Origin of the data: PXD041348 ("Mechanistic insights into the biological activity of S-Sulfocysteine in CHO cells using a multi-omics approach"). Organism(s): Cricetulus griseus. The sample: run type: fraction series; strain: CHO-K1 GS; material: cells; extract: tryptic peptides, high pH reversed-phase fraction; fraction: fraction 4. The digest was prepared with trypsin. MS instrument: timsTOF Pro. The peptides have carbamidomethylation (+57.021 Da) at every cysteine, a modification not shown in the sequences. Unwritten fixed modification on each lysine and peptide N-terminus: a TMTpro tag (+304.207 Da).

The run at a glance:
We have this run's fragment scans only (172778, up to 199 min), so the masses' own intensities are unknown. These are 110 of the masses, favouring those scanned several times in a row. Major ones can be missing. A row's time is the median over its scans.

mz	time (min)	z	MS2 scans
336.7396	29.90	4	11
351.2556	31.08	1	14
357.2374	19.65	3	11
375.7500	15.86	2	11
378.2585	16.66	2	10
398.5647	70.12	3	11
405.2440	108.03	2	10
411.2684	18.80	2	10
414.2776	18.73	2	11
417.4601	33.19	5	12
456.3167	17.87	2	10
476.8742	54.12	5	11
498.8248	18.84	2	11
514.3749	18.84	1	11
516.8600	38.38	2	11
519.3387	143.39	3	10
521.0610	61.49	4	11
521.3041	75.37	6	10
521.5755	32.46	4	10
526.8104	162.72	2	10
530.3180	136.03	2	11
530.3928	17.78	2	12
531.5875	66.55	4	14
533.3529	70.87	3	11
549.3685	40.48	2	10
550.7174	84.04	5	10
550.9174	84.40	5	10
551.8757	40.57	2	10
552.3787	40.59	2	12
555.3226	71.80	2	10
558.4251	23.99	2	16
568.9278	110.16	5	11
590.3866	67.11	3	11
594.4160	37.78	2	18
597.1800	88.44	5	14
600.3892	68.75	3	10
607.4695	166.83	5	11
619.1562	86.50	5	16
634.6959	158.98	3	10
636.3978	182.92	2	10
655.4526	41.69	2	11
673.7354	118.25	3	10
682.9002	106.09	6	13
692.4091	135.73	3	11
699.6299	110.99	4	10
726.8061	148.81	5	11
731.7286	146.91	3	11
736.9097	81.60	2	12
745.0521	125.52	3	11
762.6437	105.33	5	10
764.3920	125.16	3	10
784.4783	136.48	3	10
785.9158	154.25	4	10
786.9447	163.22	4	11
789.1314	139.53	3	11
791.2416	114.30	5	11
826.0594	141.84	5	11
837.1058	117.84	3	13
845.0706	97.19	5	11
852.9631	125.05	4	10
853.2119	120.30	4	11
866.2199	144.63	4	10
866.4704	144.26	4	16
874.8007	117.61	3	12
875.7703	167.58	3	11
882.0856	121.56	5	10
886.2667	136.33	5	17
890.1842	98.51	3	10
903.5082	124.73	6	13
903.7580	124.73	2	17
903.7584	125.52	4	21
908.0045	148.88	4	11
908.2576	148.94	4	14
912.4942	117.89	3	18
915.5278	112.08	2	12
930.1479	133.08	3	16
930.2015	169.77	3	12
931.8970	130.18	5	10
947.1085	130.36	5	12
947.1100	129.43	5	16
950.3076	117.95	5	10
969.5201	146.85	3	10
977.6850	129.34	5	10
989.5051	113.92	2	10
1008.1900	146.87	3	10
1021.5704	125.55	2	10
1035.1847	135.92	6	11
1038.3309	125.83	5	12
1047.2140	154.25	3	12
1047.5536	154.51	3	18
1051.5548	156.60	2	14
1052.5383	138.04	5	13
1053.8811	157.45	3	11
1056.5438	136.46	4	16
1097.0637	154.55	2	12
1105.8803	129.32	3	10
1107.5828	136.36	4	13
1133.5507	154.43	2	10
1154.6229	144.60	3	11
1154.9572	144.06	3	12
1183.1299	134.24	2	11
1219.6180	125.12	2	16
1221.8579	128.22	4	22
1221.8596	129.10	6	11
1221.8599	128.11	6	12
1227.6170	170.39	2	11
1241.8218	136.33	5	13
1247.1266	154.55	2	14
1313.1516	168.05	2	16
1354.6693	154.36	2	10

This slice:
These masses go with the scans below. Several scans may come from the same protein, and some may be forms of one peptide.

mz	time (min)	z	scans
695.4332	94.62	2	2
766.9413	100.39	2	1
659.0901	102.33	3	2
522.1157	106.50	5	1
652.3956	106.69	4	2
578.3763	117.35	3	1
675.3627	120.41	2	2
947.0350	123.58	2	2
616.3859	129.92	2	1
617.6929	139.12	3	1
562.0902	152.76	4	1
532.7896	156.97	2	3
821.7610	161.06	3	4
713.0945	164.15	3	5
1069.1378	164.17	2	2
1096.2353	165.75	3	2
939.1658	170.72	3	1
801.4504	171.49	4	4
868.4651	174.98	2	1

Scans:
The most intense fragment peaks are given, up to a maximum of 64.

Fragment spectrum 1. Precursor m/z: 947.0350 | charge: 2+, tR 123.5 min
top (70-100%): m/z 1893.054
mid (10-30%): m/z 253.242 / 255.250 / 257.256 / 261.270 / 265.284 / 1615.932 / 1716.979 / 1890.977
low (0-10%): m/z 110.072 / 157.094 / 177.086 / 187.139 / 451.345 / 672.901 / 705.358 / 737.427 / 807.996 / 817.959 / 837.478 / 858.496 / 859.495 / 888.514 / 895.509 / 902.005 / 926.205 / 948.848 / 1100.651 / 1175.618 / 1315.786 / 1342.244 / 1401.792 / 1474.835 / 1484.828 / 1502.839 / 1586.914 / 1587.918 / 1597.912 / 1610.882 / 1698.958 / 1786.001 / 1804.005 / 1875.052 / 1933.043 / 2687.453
Peptide: KEFSPFGTITSA (prob. 99%)
Peak identities:
177.09	y2
672.90	b6(2+)
1100.65	b4
1401.79	b7
1484.83	b8-H2O
1502.84	b8
1597.91	b9-H2O
1615.93	b9
1698.96	b10-H2O
1716.98	b10
1786.00	b11-H2O
1804.01	b11
1893.05	precursor

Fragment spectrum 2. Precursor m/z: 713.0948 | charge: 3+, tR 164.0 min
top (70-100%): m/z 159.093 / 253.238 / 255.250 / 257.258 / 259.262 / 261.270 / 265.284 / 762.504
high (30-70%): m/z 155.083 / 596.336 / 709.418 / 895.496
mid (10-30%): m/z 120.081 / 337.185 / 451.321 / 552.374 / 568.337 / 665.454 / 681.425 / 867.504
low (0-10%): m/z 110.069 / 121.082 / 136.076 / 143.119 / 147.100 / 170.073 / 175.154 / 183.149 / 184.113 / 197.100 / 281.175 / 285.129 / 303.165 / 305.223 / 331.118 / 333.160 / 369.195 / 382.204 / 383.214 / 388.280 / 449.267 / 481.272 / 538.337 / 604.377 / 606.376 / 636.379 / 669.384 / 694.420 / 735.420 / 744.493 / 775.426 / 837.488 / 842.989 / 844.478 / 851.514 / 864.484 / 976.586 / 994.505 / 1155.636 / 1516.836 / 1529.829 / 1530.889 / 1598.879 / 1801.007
Peptide: SGFLWPGLNVPLTK (prob. 99%)
Peak identities:
120.08	Imm-F
159.09	Imm-W
449.27	b2
451.32	y1
552.37	y2
568.34	a3
596.34	b3
665.45	y3
681.43	a4
709.42	b4
744.49	y4-H2O
762.50	y4
867.50	a5
895.50	b5

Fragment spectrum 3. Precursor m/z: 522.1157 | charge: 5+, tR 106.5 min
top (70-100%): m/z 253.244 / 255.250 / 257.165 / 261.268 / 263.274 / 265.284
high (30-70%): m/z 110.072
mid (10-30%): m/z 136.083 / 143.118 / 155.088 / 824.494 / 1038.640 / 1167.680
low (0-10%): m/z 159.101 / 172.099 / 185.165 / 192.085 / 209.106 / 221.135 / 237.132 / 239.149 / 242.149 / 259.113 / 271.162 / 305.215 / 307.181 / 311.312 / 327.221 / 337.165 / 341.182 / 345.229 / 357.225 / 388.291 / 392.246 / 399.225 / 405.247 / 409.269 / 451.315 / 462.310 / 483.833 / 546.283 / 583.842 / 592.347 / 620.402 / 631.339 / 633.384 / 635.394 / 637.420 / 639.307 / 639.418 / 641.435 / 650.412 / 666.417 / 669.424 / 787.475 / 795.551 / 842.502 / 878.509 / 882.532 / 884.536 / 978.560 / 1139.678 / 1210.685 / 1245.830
Peptide: SKVDEAVAVLQAHQAK (prob. 90%)
Peak identities:
110.07	Imm-H
305.22	tag ion
392.25	b1
451.32	y1
462.31	b3(2+)
633.38	y3-NH3
650.41	y3
787.48	y4
1038.64	b4
1167.68	b5

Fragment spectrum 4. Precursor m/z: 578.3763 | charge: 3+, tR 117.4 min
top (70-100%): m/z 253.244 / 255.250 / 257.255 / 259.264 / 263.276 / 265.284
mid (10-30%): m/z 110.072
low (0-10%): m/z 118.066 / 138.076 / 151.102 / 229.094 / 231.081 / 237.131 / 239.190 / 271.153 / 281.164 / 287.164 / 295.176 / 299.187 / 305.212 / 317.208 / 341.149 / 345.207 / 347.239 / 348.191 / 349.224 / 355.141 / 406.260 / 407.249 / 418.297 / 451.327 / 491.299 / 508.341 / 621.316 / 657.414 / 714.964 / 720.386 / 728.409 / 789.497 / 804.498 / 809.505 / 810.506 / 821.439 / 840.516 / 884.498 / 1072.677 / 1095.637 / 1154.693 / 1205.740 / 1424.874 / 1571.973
Peptide: LKDLFGK (prob. 90%)
Peak identities:
295.18	y5(3+)
305.21	tag ion
418.30	b1
451.33	y1
508.34	y2

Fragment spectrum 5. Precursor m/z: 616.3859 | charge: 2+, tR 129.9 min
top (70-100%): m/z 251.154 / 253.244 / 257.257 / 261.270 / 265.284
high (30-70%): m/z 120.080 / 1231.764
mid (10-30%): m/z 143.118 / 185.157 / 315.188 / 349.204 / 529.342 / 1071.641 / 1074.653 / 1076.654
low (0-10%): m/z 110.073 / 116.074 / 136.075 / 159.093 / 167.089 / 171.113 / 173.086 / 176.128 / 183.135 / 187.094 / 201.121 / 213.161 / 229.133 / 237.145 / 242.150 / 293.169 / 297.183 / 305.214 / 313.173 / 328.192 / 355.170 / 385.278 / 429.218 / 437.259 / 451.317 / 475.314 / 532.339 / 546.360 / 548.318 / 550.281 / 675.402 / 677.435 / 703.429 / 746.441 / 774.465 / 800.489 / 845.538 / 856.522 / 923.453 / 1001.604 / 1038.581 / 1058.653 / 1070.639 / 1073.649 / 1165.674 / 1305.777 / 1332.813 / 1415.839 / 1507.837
Peptide: AVLDALGLR (prob. 40%)
Peak identities:
305.21	tag ion
475.31	b2
529.34	y5
703.43	b4
774.47	b5
856.52	y8
1231.76	precursor

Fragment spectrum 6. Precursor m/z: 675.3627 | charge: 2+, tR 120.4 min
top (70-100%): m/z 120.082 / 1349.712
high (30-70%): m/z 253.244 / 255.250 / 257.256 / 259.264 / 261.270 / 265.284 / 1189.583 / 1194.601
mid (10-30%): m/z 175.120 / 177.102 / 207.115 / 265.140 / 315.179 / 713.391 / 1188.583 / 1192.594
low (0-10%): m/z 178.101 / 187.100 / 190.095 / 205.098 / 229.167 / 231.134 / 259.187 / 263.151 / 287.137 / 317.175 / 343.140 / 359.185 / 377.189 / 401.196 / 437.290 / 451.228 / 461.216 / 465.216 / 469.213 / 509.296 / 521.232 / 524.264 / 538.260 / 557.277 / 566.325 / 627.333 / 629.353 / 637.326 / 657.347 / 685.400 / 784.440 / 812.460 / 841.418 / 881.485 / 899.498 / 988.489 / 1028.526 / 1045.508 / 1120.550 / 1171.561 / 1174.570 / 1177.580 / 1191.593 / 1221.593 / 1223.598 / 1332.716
Peptide: GFGFVSFER (prob. 99%)
Peak identities:
120.08	Imm-F
175.12	y1
287.14	y2-NH3
451.23	y3
509.30	b2
521.23	y4-NH3
538.26	y4
566.33	b3
637.33	y5
685.40	a4
713.39	b4
812.46	b5
841.42	y7
881.49	b6-H2O
899.50	b6
988.49	y8
1349.71	precursor

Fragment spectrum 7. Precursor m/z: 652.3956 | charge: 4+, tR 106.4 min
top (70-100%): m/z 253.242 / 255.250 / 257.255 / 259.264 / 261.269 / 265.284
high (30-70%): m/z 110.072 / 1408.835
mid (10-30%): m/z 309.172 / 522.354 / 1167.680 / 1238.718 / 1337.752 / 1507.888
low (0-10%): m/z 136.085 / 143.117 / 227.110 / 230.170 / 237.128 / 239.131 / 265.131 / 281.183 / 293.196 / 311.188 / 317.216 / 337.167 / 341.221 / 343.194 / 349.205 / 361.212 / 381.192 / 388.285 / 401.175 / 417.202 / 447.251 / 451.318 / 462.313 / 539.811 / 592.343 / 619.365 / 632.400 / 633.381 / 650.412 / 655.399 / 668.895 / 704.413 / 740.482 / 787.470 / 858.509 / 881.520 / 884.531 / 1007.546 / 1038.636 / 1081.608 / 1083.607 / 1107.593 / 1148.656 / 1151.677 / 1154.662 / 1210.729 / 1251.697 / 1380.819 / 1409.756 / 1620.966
Same neutral mass as scan 3, at another charge and at about the same time. Recurring here: that scan's b3(2+), b4, b5, y1, y3 and y4.
Peptide: SKVDEAVAVLQAHQAK (prob. 99%)
Peak identities:
110.07	Imm-H
451.32	y1
462.31	b3(2+)
522.35	y2
632.40	y3-H2O
633.38	y3-NH3
650.41	y3
787.47	y4
858.51	y5
1038.64	b4
1167.68	b5
1210.73	a6
1238.72	b6
1507.89	b9
1620.97	b10

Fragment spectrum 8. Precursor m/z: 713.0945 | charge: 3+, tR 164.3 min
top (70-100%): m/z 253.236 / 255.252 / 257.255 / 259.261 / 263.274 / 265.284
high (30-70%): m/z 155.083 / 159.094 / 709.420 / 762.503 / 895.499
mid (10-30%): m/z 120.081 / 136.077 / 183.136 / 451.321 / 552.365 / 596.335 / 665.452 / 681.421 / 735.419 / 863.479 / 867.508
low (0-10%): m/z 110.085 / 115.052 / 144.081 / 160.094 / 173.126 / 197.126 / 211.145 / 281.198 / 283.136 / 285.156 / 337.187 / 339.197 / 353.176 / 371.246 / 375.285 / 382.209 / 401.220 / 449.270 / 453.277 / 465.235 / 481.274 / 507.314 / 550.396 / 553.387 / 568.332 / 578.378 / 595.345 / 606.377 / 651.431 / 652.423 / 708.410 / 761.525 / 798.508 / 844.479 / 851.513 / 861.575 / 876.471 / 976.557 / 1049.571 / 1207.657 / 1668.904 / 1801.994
The same precursor as scan 2 and at about the same time. Shared peaks include scan 2's b2, b3, b4, b5, y1, y2, y3 and y4.
Peptide: SGFLWPGLNVPLTK (prob. 99%)
Peak identities:
120.08	Imm-F
159.09	Imm-W
285.16	internal GLN
382.21	internal PGLN
449.27	b2
451.32	y1
481.27	internal PGLNV
552.37	y2
596.34	b3
665.45	y3
681.42	a4
709.42	b4
762.50	y4
861.58	y5
867.51	a5
895.50	b5
1049.57	b7

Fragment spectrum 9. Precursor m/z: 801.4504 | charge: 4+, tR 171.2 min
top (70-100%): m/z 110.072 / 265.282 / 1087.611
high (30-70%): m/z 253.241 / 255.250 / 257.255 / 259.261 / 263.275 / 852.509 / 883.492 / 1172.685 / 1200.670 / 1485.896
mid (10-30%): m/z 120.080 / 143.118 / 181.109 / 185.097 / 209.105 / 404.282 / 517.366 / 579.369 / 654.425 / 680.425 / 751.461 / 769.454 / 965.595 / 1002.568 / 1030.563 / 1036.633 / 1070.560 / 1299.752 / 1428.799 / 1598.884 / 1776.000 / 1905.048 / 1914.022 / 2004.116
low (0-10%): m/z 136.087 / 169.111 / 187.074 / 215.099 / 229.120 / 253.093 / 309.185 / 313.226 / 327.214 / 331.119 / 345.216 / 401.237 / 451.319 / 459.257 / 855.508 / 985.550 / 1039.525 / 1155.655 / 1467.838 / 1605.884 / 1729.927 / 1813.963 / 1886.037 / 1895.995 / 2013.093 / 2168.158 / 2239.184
Peptide: unassigned
Several fragments fit a peptide of similar m/z: VIHDNFGIVEGLMTTVHAITATQK, 4+, precursor 801.70. Ions: y1 451.32, b2 517.37, b3 654.43, y3 680.43, y4 751.46, b4 769.45, y5 852.51, b5 883.49, y6 965.60, b6 1030.56, y7 1036.63, b8 1200.67, b12 1598.88, b13 1729.93, y14 1776.00, y15 1905.05, y16 2004.12, b17 2168.16, b18 2239.18

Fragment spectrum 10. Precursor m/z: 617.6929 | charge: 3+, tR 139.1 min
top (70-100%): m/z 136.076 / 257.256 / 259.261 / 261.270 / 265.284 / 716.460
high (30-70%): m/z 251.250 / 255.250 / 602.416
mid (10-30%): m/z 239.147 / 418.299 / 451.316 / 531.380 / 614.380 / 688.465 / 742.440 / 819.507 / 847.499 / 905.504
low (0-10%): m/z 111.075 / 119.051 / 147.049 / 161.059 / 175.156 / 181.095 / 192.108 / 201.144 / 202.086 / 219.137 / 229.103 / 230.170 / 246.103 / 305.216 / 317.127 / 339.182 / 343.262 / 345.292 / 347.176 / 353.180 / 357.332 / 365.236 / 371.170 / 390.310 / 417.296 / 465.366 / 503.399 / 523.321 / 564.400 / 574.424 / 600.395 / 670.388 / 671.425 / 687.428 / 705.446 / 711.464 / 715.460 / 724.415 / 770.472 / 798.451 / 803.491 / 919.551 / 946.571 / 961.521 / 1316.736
Peptide: LLANMVYQYK (prob. 99%)
Peak identities:
136.08	Imm-Y
317.13	internal ANM
418.30	b1
451.32	y1
531.38	b2
574.42	a3
602.42	b3
614.38	y2
688.47	a4
716.46	b4
742.44	y3
819.51	a5
847.50	b5
905.50	y4
946.57	b6

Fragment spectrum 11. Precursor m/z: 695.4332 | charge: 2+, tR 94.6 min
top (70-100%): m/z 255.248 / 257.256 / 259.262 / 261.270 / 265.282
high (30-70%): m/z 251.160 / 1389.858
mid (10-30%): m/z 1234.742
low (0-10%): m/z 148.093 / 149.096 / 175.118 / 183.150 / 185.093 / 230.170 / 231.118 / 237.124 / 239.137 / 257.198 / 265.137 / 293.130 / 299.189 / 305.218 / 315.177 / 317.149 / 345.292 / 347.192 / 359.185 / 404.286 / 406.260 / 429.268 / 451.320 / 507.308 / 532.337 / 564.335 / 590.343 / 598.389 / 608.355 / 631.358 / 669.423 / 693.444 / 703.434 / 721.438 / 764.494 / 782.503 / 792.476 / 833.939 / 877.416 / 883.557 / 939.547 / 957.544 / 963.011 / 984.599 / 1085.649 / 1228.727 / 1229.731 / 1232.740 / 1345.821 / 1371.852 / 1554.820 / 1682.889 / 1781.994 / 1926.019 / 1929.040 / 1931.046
Peptide: TTTLAFK (prob. 90%)
Peak identities:
406.26	b1
451.32	y1
507.31	b2
590.34	b3-H2O
598.39	y2
608.36	b3
669.42	y3
693.44	a4
703.43	b4-H2O
721.44	b4
764.49	y4-H2O
782.50	y4
792.48	b5
883.56	y5
939.55	b6
984.60	y6
1389.86	precursor

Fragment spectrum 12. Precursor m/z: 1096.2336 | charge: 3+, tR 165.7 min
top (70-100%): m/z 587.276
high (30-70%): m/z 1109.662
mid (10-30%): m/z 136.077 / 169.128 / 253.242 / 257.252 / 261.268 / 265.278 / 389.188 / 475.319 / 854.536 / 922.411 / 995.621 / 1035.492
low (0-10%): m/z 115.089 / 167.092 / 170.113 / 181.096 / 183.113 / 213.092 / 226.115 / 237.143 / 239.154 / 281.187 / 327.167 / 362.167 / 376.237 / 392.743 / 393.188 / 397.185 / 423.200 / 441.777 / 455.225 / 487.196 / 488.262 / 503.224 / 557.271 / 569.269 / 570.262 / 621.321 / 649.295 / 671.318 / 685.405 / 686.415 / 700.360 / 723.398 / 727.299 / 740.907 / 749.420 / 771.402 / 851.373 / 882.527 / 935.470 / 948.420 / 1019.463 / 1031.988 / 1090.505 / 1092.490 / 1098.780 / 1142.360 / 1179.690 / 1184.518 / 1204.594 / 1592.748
Peptide: AVPNPVINPYQPAPPSGYFMAAIPQTQN (prob. 90%)
Peak identities:
136.08	Imm-Y
327.17	internal PQT
362.17	y3
455.23	internal PQTQ
475.32	b2
503.22	internal NPYQ
557.27	internal PYQPA
569.27	y5-H2O
587.28	y5
649.30	internal PPSGYF
686.42	b4
700.36	y6
771.40	y7
854.54	a6
882.53	b6
995.62	b7
1109.66	b8

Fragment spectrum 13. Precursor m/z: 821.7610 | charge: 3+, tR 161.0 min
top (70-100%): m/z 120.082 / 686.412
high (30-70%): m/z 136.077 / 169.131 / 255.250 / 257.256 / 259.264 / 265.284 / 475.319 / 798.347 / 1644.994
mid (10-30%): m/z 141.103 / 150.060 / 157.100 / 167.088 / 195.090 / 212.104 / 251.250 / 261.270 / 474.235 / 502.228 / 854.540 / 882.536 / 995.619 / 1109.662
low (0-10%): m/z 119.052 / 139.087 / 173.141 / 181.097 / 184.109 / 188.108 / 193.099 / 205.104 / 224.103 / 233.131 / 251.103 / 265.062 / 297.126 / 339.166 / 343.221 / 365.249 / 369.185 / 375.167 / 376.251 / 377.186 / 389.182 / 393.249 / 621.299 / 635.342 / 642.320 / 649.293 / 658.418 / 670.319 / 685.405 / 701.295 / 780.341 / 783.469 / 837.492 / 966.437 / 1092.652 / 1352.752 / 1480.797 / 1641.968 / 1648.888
Relative to scan 12, the neutral mass is about 823.42 Da lighter. Shared peaks include scan 12's b2, b4, b6, b7 and b8.
Peptide: AVPNPVINPYQPAPPSGYFM (prob. 99%)
Peak identities:
120.08	Imm-F
136.08	Imm-Y
150.06	y1
184.11	internal PN-CO
212.10	internal PN
297.13	y2
339.17	internal PPSG
375.17	internal NPY
376.25	b1
389.18	internal PYQ
475.32	b2
502.23	internal PPSGY
649.29	internal PPSGYF
658.42	a4
686.41	b4
701.30	y6
780.34	y7-H2O
783.47	b5
798.35	y7
854.54	a6
882.54	b6
966.44	y9
995.62	b7
1109.66	b8
1352.75	b10-NH3
1480.80	b11-NH3
1648.89	b13-NH3

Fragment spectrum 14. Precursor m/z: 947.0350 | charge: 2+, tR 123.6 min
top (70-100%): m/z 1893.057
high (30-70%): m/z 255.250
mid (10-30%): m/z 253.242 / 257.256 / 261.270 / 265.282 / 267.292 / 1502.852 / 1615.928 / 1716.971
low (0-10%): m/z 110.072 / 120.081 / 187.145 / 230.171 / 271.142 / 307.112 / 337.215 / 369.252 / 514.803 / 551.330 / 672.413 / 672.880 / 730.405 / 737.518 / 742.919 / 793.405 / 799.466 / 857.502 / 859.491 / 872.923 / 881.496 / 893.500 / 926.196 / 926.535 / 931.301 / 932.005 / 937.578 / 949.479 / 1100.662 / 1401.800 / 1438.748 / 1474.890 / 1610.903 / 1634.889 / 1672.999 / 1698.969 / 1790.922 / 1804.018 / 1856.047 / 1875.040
Same precursor as scan 1 and at about the same time. The peaks in common include scan 1's b4, b7, b8, b9, b10 and b11.
Peptide: KEFSPFGTITSA (prob. 99%)
Peak identities:
120.08	Imm-F
737.52	b1
742.92	b8-H2O(2+)
793.41	y8
799.47	b9-H2O(2+)
893.50	b11-H2O(2+)
1100.66	b4
1401.80	b7
1502.85	b8
1615.93	b9
1698.97	b10-H2O
1716.97	b10
1804.02	b11
1893.06	precursor

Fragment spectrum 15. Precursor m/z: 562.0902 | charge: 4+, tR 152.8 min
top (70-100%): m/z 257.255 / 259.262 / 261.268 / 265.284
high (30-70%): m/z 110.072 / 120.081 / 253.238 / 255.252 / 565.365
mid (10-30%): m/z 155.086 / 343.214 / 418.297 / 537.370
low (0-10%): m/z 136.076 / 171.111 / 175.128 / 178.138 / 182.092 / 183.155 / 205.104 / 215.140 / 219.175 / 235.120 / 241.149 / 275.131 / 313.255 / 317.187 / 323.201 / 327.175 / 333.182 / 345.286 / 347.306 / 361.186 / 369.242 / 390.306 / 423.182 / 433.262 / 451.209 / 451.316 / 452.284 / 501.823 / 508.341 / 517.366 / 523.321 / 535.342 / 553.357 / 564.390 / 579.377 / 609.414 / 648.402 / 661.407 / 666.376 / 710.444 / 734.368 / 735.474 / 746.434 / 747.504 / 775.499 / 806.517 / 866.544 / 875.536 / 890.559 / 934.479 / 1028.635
Peptide: LFPLIQAMHPTLAGK (prob. 99%)
Peak identities:
110.07	Imm-H
120.08	Imm-F
343.21	y7(3+)
390.31	a1
418.30	b1
451.32	y1
452.28	internal PLIQ
508.34	y2
523.32	internal PLIQA
537.37	a2
565.37	b2
579.38	y3
747.50	a4
775.50	b4
890.56	y6

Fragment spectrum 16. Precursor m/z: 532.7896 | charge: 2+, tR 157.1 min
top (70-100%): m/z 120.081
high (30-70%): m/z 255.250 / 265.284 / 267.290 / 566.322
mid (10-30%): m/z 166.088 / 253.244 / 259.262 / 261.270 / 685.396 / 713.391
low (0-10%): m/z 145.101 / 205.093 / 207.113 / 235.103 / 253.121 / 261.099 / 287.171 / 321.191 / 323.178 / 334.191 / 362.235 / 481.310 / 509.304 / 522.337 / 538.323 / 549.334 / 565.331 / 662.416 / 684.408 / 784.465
Against scan 6, this peptide measures about 285.15 Da lighter. Recurring here: scan 6's b2, b3 and b4. Moved by the same mass: scan 6's y3 to 166.09 (y1 here), y4 to 253.12 (y2 here).
Peptide: GFGFVSF (prob. 98%)
Peak identities:
120.08	Imm-F
166.09	y1
253.12	y2
362.24	b1
481.31	a2
509.30	b2
538.32	a3
566.32	b3
685.40	a4
713.39	b4

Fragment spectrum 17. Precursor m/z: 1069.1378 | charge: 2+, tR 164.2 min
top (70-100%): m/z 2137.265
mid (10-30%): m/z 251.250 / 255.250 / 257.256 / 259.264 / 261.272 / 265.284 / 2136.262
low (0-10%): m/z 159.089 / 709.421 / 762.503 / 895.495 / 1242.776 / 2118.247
Same neutral mass as scan 8, at another charge and at about the same time. The peaks in common include scan 8's b4, b5 and y4.
Peptide: SGFLWPGLNVPLTK (prob. 60%)
Peak identities:
159.09	Imm-W
709.42	b4
762.50	y4
895.50	b5
1242.78	y9
2137.27	precursor

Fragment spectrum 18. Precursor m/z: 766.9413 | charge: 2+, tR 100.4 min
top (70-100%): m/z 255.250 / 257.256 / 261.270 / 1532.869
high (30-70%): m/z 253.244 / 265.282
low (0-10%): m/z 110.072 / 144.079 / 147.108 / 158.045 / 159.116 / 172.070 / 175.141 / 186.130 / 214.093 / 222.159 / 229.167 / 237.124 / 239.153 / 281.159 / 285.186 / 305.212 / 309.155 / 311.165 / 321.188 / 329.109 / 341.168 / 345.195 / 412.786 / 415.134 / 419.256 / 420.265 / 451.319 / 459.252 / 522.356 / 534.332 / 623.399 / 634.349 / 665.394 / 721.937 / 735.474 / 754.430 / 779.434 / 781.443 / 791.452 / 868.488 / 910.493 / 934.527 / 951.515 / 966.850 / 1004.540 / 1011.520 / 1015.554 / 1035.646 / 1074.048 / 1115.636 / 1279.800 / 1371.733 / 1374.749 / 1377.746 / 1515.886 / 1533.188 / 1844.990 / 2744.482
Peptide: NVFNMTAK (prob. 90%)
Peak identities:
305.21	tag ion
419.26	b1
451.32	y1
522.36	y2
623.40	y3
665.39	b3
779.43	b4
868.49	y5
1011.52	b6
1015.55	y6
1532.87	precursor

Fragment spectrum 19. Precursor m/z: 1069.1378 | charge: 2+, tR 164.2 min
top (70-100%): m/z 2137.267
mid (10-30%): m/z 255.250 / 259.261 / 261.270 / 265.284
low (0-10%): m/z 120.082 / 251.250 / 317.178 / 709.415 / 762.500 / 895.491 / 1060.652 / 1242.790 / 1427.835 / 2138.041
Same neutral mass as scan 8, at another charge and at about the same time. The peaks in common include scan 8's b4, b5 and y4.
Peptide: SGFLWPGLNVPLTK (prob. 60%)
Peak identities:
120.08	Imm-F
709.42	b4
762.50	y4
895.49	b5
1242.79	y9
2137.27	precursor

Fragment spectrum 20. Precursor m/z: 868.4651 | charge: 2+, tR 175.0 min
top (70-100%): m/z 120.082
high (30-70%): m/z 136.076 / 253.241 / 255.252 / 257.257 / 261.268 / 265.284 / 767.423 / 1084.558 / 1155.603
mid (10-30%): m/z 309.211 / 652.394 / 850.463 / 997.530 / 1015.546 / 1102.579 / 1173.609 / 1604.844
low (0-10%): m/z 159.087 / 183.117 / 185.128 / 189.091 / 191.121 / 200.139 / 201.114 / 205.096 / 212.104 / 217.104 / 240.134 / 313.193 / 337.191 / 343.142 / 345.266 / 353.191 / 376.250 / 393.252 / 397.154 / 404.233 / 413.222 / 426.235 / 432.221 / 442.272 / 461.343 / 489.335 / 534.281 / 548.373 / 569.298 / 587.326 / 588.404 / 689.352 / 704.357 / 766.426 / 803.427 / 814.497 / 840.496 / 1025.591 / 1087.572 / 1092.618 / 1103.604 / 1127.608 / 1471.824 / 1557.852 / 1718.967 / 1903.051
Peptide: ALYDTFSAFGNIL (prob. 99%)
Peak identities:
120.08	Imm-F
136.08	Imm-Y
205.10	internal FG
376.25	b1
432.22	internal FGNI
461.34	a2
489.34	b2
652.39	b3
704.36	y7-NH3
767.42	b4
850.46	b5-H2O
997.53	b6-H2O
1015.55	b6
1084.56	b7-H2O
1102.58	b7
1155.60	b8-H2O
1173.61	b8
1604.84	b12

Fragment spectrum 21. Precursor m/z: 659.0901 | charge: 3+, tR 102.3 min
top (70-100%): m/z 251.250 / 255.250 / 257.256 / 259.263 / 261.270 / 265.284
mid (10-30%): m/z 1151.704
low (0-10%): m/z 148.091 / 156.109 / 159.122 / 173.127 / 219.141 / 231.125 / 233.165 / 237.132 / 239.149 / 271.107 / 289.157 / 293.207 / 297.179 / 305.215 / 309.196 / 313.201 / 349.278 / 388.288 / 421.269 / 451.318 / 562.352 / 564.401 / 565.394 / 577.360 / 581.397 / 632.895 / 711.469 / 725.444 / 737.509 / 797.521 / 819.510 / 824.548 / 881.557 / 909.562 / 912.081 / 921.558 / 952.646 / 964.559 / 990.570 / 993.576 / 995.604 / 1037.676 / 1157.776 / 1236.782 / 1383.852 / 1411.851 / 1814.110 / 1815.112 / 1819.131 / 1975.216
Peptide: KSGVGNIFIK (prob. 90%)
Peak identities:
305.22	tag ion
451.32	y1
564.40	y2
632.90	b7(2+)
711.47	y3
737.51	b1
824.55	b2
881.56	b3
921.56	y5-NH3
995.60	y6
1037.68	b5
1151.70	b6
1383.85	a8
1411.85	b8

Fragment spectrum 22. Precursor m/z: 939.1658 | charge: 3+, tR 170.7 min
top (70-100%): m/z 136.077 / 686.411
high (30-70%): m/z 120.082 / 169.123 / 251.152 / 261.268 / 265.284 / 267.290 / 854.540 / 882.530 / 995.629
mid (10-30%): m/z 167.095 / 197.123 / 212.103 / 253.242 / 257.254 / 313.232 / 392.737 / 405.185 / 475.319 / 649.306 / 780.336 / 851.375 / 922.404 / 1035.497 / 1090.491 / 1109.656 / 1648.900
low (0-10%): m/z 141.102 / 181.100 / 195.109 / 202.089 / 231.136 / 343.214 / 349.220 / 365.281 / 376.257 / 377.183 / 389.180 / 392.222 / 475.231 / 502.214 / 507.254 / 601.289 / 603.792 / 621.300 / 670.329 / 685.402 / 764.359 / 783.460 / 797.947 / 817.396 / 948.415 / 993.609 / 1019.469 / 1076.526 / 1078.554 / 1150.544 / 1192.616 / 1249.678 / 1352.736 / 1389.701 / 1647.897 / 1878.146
Relative to scan 13, the neutral mass is about 352.21 Da heavier. The peaks in common include that scan's b1, b2, b4, b5, b6, b7 and b8. Shifted by that mass: that scan's y7 to 1150.54 (y11 here).
Peptide: AVPNPVINPYQPAPPSGYFMAAIP (prob. 90%)
Peak identities:
120.08	Imm-F
136.08	Imm-Y
376.26	b1
389.18	internal PYQ
475.32	b2
507.25	internal PAPPSG
686.41	b4
783.46	b5
854.54	a6
882.53	b6
995.63	b7
1035.50	y10-H2O
1109.66	b8
1150.54	y11
1352.74	b10-NH3
1647.90	b13-H2O
1648.90	b13-NH3

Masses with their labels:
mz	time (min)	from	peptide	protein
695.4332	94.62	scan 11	TTTLAFK	Psmb5
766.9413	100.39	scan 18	NVFNMTAK	Mrps5
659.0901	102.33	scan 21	KSGVGNIFIK	Pabpc1
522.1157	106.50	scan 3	SKVDEAVAVLQAHQAK	Pabpc1
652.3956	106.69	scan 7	SKVDEAVAVLQAHQAK	Pabpc1
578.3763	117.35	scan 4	LKDLFGK	Pabpc1
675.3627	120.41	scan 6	GFGFVSFER	Pabpc1
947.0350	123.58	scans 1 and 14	KEFSPFGTITSA	Pabpc1
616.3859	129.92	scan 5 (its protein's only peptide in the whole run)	AVLDALGLR (only a guess)	CUNH6orf47, if the peptide is right (rests on one peptide)
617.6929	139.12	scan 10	LLANMVYQYK	Psmb5
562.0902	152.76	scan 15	LFPLIQAMHPTLAGK	Pabpc1
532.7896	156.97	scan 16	GFGFVSF	Pabpc1
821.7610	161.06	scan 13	AVPNPVINPYQPAPPSGYFM	Pabpc1
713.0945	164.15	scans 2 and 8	SGFLWPGLNVPLTK	Mrps5
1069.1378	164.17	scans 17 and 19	SGFLWPGLNVPLTK (uncertain)	Mrps5, if the peptide is right
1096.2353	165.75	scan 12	AVPNPVINPYQPAPPSGYFMAAIPQTQN	Pabpc1
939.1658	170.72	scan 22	AVPNPVINPYQPAPPSGYFMAAIP	Pabpc1
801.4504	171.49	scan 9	unassigned	-
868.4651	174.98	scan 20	ALYDTFSAFGNIL	Pabpc1

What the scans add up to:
- Scans 1, 3, 4, 6, 7, 12, 13, 14, 15, 16, 20, 21 and 22: 11 peptides of Polyadenylate-binding protein (Pabpc1, A0A3L7ISI1). These scans cover residues 95-104, 114-126, 207-213, 232-240, 312-323, 391-418, 566-580 and 605-620 of its 636 residues.
- Scans 2, 8 and 18: 2 peptides of Small ribosomal subunit protein uS5m (Mrps5, G3H025). These scans cover residues 138-151 and 228-235 of its 431 residues. Scans 17 and 19 may belong here too.
- Scans 10 and 11: 2 peptides of Proteasome subunit beta (Psmb5, G3HRD9). These scans cover residues 60-66 and 141-150 of its 263 residues.